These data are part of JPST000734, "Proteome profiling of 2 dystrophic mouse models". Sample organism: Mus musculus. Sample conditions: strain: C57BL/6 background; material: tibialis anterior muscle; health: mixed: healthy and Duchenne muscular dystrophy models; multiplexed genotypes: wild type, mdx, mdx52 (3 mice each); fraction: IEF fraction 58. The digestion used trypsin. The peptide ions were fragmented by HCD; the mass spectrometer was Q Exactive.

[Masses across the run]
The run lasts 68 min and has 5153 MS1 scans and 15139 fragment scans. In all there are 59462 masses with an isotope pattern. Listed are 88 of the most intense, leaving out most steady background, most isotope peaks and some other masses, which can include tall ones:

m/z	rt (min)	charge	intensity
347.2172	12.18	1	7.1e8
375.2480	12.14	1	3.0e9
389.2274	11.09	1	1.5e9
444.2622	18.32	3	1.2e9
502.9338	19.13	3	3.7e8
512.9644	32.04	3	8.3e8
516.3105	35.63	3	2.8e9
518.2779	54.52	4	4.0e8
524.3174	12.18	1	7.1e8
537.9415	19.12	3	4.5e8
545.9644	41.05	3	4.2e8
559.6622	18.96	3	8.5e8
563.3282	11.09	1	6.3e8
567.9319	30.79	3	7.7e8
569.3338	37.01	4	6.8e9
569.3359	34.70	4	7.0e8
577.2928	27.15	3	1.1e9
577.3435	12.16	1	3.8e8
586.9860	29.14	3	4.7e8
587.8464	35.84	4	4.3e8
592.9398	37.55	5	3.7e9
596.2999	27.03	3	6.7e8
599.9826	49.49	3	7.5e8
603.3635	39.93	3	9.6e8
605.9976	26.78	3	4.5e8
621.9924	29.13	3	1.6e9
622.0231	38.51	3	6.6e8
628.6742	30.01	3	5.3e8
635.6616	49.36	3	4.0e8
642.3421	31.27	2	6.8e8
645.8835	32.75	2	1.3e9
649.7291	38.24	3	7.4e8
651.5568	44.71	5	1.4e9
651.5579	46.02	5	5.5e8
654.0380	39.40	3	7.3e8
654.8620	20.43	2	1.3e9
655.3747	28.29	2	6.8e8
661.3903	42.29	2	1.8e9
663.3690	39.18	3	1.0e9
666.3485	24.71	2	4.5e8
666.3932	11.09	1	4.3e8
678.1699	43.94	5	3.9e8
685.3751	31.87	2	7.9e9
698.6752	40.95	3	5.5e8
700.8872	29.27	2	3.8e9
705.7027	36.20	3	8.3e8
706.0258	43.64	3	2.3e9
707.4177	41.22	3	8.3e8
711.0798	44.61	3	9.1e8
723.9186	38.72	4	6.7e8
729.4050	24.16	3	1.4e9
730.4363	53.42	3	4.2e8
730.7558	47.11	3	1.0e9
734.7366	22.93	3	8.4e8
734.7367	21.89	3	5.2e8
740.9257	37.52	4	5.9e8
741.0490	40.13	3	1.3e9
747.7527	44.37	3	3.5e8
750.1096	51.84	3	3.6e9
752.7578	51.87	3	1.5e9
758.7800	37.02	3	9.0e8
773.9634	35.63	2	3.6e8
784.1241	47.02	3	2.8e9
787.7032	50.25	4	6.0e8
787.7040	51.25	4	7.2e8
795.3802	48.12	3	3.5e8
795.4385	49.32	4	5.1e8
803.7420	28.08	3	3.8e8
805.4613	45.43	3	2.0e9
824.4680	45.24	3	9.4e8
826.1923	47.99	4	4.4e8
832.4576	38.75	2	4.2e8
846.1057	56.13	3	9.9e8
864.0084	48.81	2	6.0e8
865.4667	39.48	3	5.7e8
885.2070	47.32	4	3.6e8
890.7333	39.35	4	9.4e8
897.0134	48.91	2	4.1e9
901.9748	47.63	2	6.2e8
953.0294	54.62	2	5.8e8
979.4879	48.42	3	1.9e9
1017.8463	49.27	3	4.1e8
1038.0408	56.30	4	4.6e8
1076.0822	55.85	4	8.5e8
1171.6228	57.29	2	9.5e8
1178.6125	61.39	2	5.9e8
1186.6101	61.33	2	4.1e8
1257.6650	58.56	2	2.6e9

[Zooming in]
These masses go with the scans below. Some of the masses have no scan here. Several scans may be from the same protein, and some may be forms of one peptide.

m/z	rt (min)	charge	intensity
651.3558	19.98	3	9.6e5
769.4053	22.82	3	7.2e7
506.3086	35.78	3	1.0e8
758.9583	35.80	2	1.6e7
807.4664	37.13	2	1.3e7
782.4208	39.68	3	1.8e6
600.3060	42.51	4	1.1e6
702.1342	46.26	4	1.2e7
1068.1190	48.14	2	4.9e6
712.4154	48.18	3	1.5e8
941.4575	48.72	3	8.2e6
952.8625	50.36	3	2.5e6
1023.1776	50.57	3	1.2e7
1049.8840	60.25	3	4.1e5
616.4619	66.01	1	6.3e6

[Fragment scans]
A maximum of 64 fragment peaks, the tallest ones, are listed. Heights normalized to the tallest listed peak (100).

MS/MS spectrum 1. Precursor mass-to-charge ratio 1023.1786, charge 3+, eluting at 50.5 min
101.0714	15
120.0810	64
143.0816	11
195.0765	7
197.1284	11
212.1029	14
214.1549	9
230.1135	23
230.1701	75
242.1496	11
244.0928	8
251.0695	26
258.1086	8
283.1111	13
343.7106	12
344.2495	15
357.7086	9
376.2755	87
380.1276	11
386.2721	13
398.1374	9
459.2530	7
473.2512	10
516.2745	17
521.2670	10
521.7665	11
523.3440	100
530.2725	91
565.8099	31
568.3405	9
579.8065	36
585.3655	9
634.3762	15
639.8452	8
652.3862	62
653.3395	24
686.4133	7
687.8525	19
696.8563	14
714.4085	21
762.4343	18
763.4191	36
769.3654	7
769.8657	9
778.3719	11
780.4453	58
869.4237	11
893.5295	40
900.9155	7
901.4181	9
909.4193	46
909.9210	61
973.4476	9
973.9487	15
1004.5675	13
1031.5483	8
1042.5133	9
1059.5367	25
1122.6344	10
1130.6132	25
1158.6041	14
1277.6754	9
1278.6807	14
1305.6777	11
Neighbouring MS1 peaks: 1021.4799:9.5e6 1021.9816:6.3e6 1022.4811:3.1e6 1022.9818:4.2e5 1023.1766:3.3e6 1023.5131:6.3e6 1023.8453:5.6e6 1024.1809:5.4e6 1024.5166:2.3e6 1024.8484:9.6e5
Proposed sequence: (+229.16)-RAGAEGSSNVFSM(+31.99)FDQTQIQEFK(+229.16) (prob. 90%)
Protein: Myosin regulatory light chain 11 (Myl11, P97457)
Fragment assignments:
376.2755	y1 +K(+229.16)
523.3440	y2 +F
652.3862	y3 +E
780.4453	y4 +Q
893.5295	y5 +I
1122.6344	y7 +TQ
386.2721	b1 +(+229.16)-R
585.3655	b4 +AGA
714.4085	b5 +E
357.7086	b5(2+)
473.2512	b8(2+) +GSS
1059.5367	b9 +N
530.2725	b9(2+)
1158.6041	b10 +V
579.8065	b10(2+)
1305.6777	b11 +F
653.3395	b11(2+)
696.8563	b12(2+) +S
778.3719	b13(2+) +M(+31.99)
909.4193	b15(2+) +FD
973.4476	b16(2+) +Q
634.3762	y3-H2O
762.4343	y4-H2O
763.4191	y4-NH3
1004.5675	y6-NH3
568.3405	b4-NH3
1042.5133	b9-NH3
521.2670	b9-H2O(2+)
687.8525	b12-H2O(2+)
769.3654	b13-H2O(2+)
769.8657	b13-NH3(2+)
686.4133	a5
1031.5483	a9
1130.6132	a10
1277.6754	a11
212.1029	int QT-H2O
214.1549	int QI-CO
230.1135	int QT
242.1496	int QI
244.0928	int DQ
251.0695	int SM(+31.99)
258.1086	int QE
380.1276	int FSM(+31.99)-H2O
398.1374	int FSM(+31.99)
101.0714	immonium Q
120.0810	immonium F
230.1701	cleaved tag
521.7665	b9-H2O(2+) M+1
909.9210	b15(2+) M+1
973.9487	b16(2+) M+1
1278.6807	a11 M+1

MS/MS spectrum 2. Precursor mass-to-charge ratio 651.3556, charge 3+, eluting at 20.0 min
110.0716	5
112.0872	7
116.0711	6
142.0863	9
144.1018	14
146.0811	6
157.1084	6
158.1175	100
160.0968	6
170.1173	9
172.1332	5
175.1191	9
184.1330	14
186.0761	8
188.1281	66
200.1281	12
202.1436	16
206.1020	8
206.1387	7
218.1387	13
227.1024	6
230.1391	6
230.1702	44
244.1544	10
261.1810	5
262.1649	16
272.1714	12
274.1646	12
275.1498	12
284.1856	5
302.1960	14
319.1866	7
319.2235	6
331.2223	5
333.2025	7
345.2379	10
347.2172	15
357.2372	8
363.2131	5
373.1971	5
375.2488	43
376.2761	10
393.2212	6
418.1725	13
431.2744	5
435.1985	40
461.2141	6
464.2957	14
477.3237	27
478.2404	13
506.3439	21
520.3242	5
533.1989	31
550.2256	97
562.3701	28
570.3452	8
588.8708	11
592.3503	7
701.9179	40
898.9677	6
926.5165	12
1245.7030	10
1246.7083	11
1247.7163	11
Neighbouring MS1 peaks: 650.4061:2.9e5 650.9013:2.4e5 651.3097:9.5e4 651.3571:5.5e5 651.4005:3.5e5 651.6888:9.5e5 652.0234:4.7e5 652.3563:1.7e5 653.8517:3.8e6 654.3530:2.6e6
Proposed sequence: RYDDPEVQK(+229.16)DTK(+229.16) (prob. 99%)
Protein: Stress-70 protein, mitochondrial (Hspa9, P38647)
Fragment assignments:
376.2761	y1 +K(+229.16)
477.3237	y2 +T
592.3503	y3 +D
588.8708	y6(2+) +VQK(+229.16)
701.9179	y8(2+) +PE
435.1985	b3 +RYD
550.2256	b4 +D
418.1725	b3-NH3
533.1989	b4-NH3
926.5165	int PEVQK(+229.16)D
112.0872	immonium R-NH3
230.1702	cleaved tag

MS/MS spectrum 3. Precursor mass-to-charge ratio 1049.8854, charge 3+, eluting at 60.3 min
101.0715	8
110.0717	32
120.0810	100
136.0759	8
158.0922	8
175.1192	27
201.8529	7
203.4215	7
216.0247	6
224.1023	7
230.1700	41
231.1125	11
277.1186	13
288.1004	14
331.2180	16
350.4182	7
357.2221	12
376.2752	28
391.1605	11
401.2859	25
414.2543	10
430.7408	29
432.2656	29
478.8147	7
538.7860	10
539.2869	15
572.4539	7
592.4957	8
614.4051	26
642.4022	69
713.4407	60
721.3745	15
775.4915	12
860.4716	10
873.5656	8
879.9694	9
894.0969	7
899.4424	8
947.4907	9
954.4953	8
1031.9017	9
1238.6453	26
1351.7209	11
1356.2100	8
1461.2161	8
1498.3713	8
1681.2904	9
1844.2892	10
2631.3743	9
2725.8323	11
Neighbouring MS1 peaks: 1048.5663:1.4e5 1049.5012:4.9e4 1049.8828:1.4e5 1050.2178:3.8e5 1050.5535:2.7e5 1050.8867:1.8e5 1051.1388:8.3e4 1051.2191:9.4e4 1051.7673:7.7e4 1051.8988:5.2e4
Proposed sequence: (+229.16)-TTPIAM(+15.99)SFAQFENILGINAHTEDLLR (prob. 90%)
Protein: Glycerophosphocholine phosphodiesterase GPCPD1 (Gpcpd1, Q8C0L9)
Fragment assignments:
175.1192	y1 +R
401.2859	y3 +LL
954.4953	y8
1238.6453	y11 +GIN
1351.7209	y12 +L
331.2180	b1 +(+229.16)-T
432.2656	b2 +T
642.4022	b4 +PI
713.4407	b5 +A
860.4716	b6 +M(+15.99)
947.4907	b7 +S
158.0922	y1-NH3
414.2543	b2-H2O
614.4051	a4
277.1186	int FE
391.1605	int FEN
101.0715	immonium Q
110.0717	immonium H
120.0810	immonium F
230.1700	cleaved tag

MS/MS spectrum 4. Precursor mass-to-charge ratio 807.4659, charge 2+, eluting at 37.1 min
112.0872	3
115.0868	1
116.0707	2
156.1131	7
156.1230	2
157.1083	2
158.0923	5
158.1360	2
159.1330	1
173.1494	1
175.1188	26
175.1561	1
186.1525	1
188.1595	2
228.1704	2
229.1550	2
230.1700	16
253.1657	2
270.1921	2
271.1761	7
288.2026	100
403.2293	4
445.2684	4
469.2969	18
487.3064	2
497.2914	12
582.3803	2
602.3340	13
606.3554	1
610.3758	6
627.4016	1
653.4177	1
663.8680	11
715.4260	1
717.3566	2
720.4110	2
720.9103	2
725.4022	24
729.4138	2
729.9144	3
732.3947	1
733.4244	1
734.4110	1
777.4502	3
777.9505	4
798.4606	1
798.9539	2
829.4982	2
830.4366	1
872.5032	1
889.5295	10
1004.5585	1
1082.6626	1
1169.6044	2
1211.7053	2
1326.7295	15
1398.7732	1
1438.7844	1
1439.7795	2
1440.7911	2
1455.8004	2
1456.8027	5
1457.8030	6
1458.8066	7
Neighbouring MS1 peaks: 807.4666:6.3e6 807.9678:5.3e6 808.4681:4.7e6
Proposed sequence: (+229.16)-D(-18.01)GIIDK(+229.16)EDLR (prob. 85%); another sequence or form (prob. 15%)
Protein: Myosin regulatory light chain 11 (Myl11, P97457)
Fragment assignments:
175.1188	y1 +R
288.2026	y2 +L
403.2293	y3 +D
889.5295	y5 +K(+229.16)E
445.2684	y5(2+)
1004.5585	y6 +D
497.2914	b3 +(+229.16)-D(-18.01)GI
610.3758	b4 +I
725.4022	b5 +D
1082.6626	b6 +K(+229.16)
1211.7053	b7 +E
606.3554	b7(2+)
1326.7295	b8 +D
663.8680	b8(2+)
720.4110	b9(2+) +L
157.1083	y1-H2O
158.0923	y1-NH3
270.1921	y2-H2O
271.1761	y2-NH3
872.5032	y5-NH3
469.2969	a3
582.3803	a4
798.4606	p-H2O(2+)
798.9539	p-NH3(2+)
487.3064	int K(+229.16)E
602.3340	int DK(+229.16)E
717.3566	int DK(+229.16)ED
112.0872	immonium R-NH3
230.1700	cleaved tag
720.9103	b9(2+) M+1

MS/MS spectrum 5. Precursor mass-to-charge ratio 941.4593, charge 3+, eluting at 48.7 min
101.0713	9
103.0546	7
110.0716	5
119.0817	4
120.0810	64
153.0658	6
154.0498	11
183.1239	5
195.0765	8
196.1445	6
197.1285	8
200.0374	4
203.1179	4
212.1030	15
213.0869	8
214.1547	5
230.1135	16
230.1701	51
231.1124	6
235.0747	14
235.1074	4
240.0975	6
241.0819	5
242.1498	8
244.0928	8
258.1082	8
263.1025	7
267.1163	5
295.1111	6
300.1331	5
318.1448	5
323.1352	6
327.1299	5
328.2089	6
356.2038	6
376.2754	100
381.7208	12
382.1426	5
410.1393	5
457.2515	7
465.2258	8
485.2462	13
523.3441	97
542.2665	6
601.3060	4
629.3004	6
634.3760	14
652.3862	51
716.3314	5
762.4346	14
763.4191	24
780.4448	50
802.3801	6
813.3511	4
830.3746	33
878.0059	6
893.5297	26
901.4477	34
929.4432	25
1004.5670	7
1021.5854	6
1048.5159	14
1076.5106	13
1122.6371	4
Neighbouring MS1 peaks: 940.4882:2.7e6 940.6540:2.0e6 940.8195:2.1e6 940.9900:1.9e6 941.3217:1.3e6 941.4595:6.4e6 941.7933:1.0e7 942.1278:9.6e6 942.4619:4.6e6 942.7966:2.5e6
Relative to scan 1, this peptide measures about 245.16 Da lighter. Recurring here: that scan's y1, y2, y3, y4, y5 and y7.
Proposed sequence: RAGAEGSSNVFSM(+15.99)FDQTQIQEFK(+229.16) (prob. 99%)
Protein: Myosin regulatory light chain 11 (Myl11, P97457)
Fragment assignments:
376.2754	y1 +K(+229.16)
523.3441	y2 +F
652.3862	y3 +E
780.4448	y4 +Q
893.5297	y5 +I
1021.5854	y6 +Q
1122.6371	y7 +T
356.2038	b4
485.2462	b5 +E
542.2665	b6 +G
629.3004	b7 +S
716.3314	b8 +S
830.3746	b9 +N
929.4432	b10 +V
465.2258	b10(2+)
1076.5106	b11 +F
634.3760	y3-H2O
762.4346	y4-H2O
763.4191	y4-NH3
381.7208	y4-H2O(2+)
1004.5670	y6-NH3
813.3511	b9-NH3
328.2089	a4
457.2515	a5
601.3060	a7
802.3801	a9
901.4477	a10
1048.5159	a11
212.1030	int QT-H2O
214.1547	int QI-CO
230.1135	int QT
235.0747	int SM(+15.99)
235.1074	int FS
240.0975	int QE-H2O
242.1498	int QI
244.0928	int DQ
258.1082	int QE
263.1025	int FD
267.1163	int M(+15.99)F-CO
295.1111	int M(+15.99)F
382.1426	int FSM(+15.99)
410.1393	int M(+15.99)FD
101.0713	immonium Q
120.0810	immonium F
230.1701	cleaved tag

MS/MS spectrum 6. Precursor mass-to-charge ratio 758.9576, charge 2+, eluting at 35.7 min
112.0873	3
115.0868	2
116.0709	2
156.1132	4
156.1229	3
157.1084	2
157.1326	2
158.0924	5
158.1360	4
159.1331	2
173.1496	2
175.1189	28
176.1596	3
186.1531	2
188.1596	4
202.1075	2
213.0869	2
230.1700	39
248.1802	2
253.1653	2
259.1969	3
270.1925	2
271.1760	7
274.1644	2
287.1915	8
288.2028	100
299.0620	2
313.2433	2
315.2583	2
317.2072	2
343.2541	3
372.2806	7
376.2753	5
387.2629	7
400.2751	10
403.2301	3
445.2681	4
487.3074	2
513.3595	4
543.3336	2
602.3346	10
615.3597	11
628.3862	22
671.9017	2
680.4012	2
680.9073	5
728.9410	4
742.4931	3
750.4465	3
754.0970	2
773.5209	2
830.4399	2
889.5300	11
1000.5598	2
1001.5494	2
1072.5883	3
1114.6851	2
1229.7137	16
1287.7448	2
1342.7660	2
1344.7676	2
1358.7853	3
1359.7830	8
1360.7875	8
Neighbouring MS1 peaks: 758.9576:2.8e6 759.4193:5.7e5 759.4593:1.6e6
Relative to scan 4, this peptide measures about 97.02 Da lighter. Recurring here: that scan's y1, y2, y3, y5 and y5(2+). Shifted by that mass: scan 4's b3 to 400.2751 (b2 here), b4 to 513.3595 (b3 here), b5 to 628.3862 (b4 here), b7 to 1114.6851 (b6 here), b8 to 1229.7137 (b7 here).
Proposed sequence: (+229.16)-GIIDK(+229.16)EDLR (prob. 99%)
Protein: Myosin regulatory light chain 11 (Myl11, P97457)
Fragment assignments:
175.1189	y1 +R
288.2028	y2 +L
403.2301	y3 +D
889.5300	y5 +K(+229.16)E
445.2681	y5(2+)
287.1915	b1 +(+229.16)-G
400.2751	b2 +I
513.3595	b3 +I
628.3862	b4 +D
1114.6851	b6 +K(+229.16)E
1229.7137	b7 +D
615.3597	b7(2+)
671.9017	b8(2+) +L
157.1084	y1-H2O
158.0924	y1-NH3
270.1925	y2-H2O
271.1760	y2-NH3
259.1969	a1
372.2806	a2
750.4465	p-NH3(2+)
487.3074	int K(+229.16)E
602.3346	int DK(+229.16)E
112.0873	immonium R-NH3
230.1700	cleaved tag

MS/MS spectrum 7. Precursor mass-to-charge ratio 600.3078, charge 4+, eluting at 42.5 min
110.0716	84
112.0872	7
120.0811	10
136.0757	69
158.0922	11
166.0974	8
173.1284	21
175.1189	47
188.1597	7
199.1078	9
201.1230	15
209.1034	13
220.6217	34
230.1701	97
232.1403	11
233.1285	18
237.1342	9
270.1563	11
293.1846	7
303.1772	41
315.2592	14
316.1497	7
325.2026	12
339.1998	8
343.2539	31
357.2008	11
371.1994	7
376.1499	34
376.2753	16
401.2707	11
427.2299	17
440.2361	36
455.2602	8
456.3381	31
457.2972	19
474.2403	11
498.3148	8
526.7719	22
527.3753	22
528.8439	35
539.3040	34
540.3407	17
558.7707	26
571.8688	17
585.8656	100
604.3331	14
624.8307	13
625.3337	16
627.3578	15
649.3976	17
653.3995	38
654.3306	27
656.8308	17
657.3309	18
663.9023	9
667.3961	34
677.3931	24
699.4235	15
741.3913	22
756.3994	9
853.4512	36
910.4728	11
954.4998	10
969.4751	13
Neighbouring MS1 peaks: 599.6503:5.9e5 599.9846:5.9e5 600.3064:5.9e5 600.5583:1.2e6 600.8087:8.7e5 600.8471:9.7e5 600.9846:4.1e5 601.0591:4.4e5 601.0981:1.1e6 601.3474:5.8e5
Proposed sequence: (+229.16)-LNM(+15.99)HPYDLTVDSLDVHAGR (prob. 99%)
Protein: AMP deaminase 1 (Ampd1, Q3V1D3)
Fragment assignments:
175.1189	y1 +R
232.1403	y2 +G
303.1772	y3 +A
440.2361	y4 +H
220.6217	y4(2+)
539.3040	y5 +V
270.1563	y5(2+)
654.3306	y6 +D
969.4751	y9 +DSL
343.2539	b1 +(+229.16)-L
457.2972	b2 +N
604.3331	b3 +M(+15.99)
741.3913	b4 +H
371.1994	b4(2+)
558.7707	b7(2+) +PYD
158.0922	y1-NH3
677.3931	b4-CH4SO
656.8308	b9-H2O(2+)
315.2592	a1
173.1284	int TV-CO
201.1230	int TV
209.1034	int HA
237.1342	int VH
316.1497	int TVD
376.1499	int PYD
110.0716	immonium H
112.0872	immonium R-NH3
136.0757	immonium Y
230.1701	cleaved tag
657.3309	b9-H2O(2+) M+1

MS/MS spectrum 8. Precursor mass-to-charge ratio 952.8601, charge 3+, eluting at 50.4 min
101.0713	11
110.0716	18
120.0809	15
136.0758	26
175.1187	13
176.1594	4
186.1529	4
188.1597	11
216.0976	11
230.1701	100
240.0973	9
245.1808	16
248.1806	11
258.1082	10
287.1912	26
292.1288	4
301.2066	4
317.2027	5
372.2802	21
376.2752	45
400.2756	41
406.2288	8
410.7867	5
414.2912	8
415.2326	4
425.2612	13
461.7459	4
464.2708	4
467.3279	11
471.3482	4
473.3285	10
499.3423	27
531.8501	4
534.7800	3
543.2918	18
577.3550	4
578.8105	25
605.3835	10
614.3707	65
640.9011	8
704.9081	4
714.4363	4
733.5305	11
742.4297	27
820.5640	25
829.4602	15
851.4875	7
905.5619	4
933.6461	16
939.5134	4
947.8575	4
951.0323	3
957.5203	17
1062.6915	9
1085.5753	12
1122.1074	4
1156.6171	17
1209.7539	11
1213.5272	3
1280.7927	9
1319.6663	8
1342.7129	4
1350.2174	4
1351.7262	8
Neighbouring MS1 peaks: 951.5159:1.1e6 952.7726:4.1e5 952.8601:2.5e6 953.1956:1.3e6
Proposed sequence: (+229.16)-GIVDQSQQAYQEAFEISK(+229.16)K(+229.16) (prob. 99%)
Protein: 14-3-3 protein zeta/delta (Ywhaz, P63101)
Fragment assignments:
376.2752	y1 +K(+229.16)
733.5305	y2 +K(+229.16)
820.5640	y3 +S
410.7867	y3(2+)
933.6461	y4 +I
467.3279	y4(2+)
1062.6915	y5 +E
531.8501	y5(2+)
1209.7539	y6 +F
605.3835	y6(2+)
1280.7927	y7 +A
640.9011	y7(2+)
1122.1074	y15(2+)
287.1912	b1 +(+229.16)-G
400.2756	b2 +I
499.3423	b3 +V
614.3707	b4 +D
742.4297	b5 +Q
829.4602	b6 +S
957.5203	b7 +Q
1085.5753	b8 +Q
1156.6171	b9 +A
1319.6663	b10 +Y
939.5134	b7-H2O
372.2802	a2
471.3482	a3
714.4363	a5
216.0976	int QS
240.0973	int QE-H2O
258.1082	int QE
292.1288	int YQ
101.0713	immonium Q
120.0809	immonium F
136.0758	immonium Y
230.1701	cleaved tag

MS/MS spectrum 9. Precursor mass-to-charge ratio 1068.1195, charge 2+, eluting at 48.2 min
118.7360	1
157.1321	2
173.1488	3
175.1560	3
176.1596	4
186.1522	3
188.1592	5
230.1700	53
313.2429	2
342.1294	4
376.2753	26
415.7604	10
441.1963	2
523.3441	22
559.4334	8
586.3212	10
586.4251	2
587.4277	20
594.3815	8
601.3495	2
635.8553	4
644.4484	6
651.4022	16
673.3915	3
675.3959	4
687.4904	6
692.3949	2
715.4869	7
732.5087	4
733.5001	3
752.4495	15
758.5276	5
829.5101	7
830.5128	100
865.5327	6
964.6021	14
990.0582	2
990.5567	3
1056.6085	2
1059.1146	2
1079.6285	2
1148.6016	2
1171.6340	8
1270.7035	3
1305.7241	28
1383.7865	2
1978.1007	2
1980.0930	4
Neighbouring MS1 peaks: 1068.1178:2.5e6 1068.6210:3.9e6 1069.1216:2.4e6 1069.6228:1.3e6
Proposed sequence: (+229.16)-K(+229.16)GADPEDVITGAFK(+229.16) (prob. 99%)
Protein: Myosin regulatory light chain 11 (Myl11, P97457)
Fragment assignments:
376.2753	y1 +K(+229.16)
523.3441	y2 +F
594.3815	y3 +A
651.4022	y4 +G
752.4495	y5 +T
865.5327	y6 +I
964.6021	y7 +V
1079.6285	y8 +D
1305.7241	y10 +PE
587.4277	b1 +(+229.16)-K(+229.16)
644.4484	b2 +G
715.4869	b3 +A
830.5128	b4 +D
1056.6085	b6 +PE
1171.6340	b7 +D
586.3212	b7(2+)
1270.7035	b8 +V
635.8553	b8(2+)
1383.7865	b9 +I
692.3949	b9(2+)
559.4334	a1
687.4904	a3
1059.1146	p-H2O(2+)
342.1294	int DPE
441.1963	int PEDV
230.1700	cleaved tag

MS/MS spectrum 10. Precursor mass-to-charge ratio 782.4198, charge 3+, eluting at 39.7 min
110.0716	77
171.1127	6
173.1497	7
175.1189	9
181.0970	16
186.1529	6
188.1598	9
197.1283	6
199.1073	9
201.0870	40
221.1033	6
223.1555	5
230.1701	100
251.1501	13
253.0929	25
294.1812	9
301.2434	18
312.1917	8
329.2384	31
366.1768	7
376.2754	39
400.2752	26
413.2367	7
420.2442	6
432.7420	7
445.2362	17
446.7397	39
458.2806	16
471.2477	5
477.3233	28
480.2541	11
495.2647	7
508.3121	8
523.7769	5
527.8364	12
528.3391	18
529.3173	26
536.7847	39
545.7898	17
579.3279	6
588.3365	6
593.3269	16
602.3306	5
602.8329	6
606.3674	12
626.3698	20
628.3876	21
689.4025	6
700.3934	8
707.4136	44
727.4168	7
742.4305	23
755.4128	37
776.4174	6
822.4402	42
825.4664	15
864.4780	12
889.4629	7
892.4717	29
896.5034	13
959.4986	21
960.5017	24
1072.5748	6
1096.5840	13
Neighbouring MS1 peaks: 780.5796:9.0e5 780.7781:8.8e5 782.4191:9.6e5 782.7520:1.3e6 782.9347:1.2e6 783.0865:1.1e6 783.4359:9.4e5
Proposed sequence: (+229.16)-VEAVNM(+15.99)AE(+14.02)GIIHDTETK(+229.16) (prob. 85%); another sequence or form (prob. 15%)
Protein: Stress-70 protein, mitochondrial (Hspa9, P38647)
Fragment assignments:
376.2754	y1 +K(+229.16)
477.3233	y2 +T
606.3674	y3 +E
707.4136	y4 +T
822.4402	y5 +D
959.4986	y6 +H
480.2541	y6(2+)
1072.5748	y7 +I
329.2384	b1 +(+229.16)-V
458.2806	b2 +E
529.3173	b3 +A
628.3876	b4 +V
742.4305	b5 +N
889.4629	b6 +M(+15.99)
960.5017	b7 +A
689.4025	y4-H2O
471.2477	y6-H2O(2+)
825.4664	b6-CH4SO
896.5034	b7-CH4SO
1096.5840	b9-CH4SO
301.2434	a1
776.4174	p-H2O(3+)
171.1127	int AV
201.0870	int EA
223.1555	int IH-CO
251.1501	int IH
253.0929	int HD
366.1768	int IHD
110.0716	immonium H
230.1701	cleaved tag

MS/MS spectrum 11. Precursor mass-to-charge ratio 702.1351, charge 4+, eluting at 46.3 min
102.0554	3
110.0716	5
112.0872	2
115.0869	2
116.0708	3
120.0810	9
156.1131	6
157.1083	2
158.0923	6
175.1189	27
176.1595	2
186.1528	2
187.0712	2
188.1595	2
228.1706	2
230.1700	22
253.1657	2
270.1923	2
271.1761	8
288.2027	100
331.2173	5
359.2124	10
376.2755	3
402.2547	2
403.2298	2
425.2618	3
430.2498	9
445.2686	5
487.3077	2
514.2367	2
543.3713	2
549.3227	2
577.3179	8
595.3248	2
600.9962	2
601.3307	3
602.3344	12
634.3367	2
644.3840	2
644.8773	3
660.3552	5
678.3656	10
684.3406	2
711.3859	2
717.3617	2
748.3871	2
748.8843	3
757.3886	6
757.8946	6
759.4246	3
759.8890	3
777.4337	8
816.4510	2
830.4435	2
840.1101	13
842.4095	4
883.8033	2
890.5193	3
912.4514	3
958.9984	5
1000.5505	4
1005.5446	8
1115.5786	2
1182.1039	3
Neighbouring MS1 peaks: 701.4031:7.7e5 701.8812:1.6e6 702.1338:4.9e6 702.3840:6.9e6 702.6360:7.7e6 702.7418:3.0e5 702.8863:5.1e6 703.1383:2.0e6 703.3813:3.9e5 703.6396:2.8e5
Relative to scan 6, the neutral mass is about 1288.61 Da heavier. Shared peaks include scan 6's y1, y2, y3 and y5(2+).
Proposed sequence: (+229.16)-EAFTVIDQNRDGIIDK(+229.16)EDLR (prob. 99%)
Protein: Myosin regulatory light chain 11 (Myl11, P97457)
Fragment assignments:
175.1189	y1 +R
288.2027	y2 +L
403.2298	y3 +D
445.2686	y5(2+) +K(+229.16)E
600.9962	y13(3+)
359.2124	b1 +(+229.16)-E
430.2498	b2 +A
577.3179	b3 +F
678.3656	b4 +T
777.4337	b5 +V
890.5193	b6 +I
1005.5446	b7 +D
759.8890	b11(2+)
958.9984	b15(2+)
840.1101	b18(3+) +K(+229.16)ED
157.1083	y1-H2O
158.0923	y1-NH3
270.1923	y2-H2O
271.1761	y2-NH3
660.3552	b4-H2O
759.4246	b5-H2O
331.2173	a1
402.2547	a2
549.3227	a3
487.3077	int K(+229.16)E
514.2367	int DQNR
602.3344	int DK(+229.16)E
717.3617	int DK(+229.16)ED
102.0554	immonium E
112.0872	immonium R-NH3
120.0810	immonium F
230.1700	cleaved tag
601.3307	y13(3+) M+1

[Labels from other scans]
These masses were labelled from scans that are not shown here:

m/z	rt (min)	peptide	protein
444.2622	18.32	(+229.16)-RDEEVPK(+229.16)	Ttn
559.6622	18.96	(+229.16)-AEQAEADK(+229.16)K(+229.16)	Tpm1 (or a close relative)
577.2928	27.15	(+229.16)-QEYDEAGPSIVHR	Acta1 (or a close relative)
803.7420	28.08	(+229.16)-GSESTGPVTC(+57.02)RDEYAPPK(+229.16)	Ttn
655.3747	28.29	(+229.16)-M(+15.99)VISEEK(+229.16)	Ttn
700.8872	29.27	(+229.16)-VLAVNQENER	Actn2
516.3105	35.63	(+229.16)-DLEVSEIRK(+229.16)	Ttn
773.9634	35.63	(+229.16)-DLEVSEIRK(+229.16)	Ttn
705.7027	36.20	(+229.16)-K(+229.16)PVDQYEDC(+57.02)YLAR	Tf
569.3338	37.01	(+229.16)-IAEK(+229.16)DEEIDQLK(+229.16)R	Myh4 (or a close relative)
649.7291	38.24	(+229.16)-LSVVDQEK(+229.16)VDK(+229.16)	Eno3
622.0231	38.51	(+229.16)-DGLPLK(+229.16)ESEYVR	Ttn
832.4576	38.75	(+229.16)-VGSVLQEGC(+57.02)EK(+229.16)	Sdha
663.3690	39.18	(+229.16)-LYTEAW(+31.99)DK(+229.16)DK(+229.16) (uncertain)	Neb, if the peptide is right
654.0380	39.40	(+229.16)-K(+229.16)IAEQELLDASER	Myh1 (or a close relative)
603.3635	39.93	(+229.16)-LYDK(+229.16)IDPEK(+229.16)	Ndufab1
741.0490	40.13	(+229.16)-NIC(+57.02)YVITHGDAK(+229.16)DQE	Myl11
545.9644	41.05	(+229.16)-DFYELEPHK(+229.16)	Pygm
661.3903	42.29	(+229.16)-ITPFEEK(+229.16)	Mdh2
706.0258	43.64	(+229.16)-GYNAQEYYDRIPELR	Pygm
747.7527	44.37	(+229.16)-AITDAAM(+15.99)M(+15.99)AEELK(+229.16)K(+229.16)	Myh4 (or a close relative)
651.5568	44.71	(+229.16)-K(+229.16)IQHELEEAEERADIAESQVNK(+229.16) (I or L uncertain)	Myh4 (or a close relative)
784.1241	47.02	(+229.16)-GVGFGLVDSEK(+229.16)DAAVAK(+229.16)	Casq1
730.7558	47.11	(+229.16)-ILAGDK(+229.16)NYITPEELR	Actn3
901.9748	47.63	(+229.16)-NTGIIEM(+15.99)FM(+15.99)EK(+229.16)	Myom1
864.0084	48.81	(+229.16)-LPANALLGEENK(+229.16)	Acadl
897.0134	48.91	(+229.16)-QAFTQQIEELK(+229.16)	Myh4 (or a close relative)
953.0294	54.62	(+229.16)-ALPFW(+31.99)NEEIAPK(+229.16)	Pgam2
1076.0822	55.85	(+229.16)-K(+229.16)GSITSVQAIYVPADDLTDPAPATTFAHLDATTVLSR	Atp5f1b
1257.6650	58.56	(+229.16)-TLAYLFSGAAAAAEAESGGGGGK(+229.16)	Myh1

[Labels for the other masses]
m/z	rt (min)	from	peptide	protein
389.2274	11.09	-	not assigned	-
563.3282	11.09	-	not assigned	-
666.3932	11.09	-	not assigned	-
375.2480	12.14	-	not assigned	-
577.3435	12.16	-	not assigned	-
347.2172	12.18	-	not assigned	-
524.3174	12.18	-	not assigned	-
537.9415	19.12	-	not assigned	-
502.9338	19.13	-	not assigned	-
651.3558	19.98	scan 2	RYDDPEVQK(+229.16)DTK(+229.16)	Hspa9
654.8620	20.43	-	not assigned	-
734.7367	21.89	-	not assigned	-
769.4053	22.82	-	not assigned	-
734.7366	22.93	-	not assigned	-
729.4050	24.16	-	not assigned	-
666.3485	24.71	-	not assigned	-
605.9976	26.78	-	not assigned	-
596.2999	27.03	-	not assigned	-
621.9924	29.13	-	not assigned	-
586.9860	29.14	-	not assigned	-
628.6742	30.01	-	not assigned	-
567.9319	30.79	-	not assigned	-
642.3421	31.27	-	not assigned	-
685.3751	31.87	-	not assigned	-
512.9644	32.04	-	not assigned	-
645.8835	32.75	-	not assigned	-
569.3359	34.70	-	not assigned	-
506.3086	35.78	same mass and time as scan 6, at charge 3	(+229.16)-GIIDK(+229.16)EDLR	Myl11
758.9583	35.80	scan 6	(+229.16)-GIIDK(+229.16)EDLR	Myl11
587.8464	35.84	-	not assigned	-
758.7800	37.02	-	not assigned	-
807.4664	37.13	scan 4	(+229.16)-D(-18.01)GIIDK(+229.16)EDLR	Myl11
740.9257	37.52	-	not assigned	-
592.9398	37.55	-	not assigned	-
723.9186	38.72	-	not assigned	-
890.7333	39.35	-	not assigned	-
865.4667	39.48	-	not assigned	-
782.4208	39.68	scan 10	(+229.16)-VEAVNM(+15.99)AE(+14.02)GIIHDTETK(+229.16)	Hspa9
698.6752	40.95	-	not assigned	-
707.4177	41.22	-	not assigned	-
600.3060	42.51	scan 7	(+229.16)-LNM(+15.99)HPYDLTVDSLDVHAGR	Ampd1
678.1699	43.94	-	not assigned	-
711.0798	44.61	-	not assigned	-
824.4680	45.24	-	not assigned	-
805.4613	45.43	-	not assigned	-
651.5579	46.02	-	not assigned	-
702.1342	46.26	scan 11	(+229.16)-EAFTVIDQNRDGIIDK(+229.16)EDLR	Myl11
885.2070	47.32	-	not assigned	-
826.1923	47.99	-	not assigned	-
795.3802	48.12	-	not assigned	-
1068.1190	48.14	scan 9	(+229.16)-K(+229.16)GADPEDVITGAFK(+229.16)	Myl11
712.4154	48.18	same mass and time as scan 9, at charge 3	(+229.16)-K(+229.16)GADPEDVITGAFK(+229.16)	Myl11
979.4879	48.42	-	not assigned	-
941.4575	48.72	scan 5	RAGAEGSSNVFSM(+15.99)FDQTQIQEFK(+229.16)	Myl11
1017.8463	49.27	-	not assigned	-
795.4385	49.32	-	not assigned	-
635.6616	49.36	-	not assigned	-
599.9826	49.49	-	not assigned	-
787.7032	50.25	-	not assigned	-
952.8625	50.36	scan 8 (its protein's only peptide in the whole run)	(+229.16)-GIVDQSQQAYQEAFEISK(+229.16)K(+229.16)	Ywhaz (rests on one peptide)
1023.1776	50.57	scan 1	(+229.16)-RAGAEGSSNVFSM(+31.99)FDQTQIQEFK(+229.16)	Myl11
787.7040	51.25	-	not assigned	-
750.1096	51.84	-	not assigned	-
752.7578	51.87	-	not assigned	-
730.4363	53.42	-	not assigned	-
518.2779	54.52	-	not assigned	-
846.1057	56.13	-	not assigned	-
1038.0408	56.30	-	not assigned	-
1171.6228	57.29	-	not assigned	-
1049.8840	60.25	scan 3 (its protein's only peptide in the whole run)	(+229.16)-TTPIAM(+15.99)SFAQFENILGINAHTEDLLR	Gpcpd1 (rests on one peptide)
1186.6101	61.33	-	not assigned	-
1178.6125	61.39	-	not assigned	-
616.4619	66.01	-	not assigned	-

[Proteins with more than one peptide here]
- Scans 1, 4, 5, 6, 9 and 11: 5 peptides of Myosin regulatory light chain 11 (Myl11, P97457). These scans cover residues 9-51 and 92-105 of its 169 residues.
- Scans 2 and 10: 2 peptides of Stress-70 protein, mitochondrial (Hspa9, P38647). These scans cover residues 127-138 and 579-595 of its 679 residues.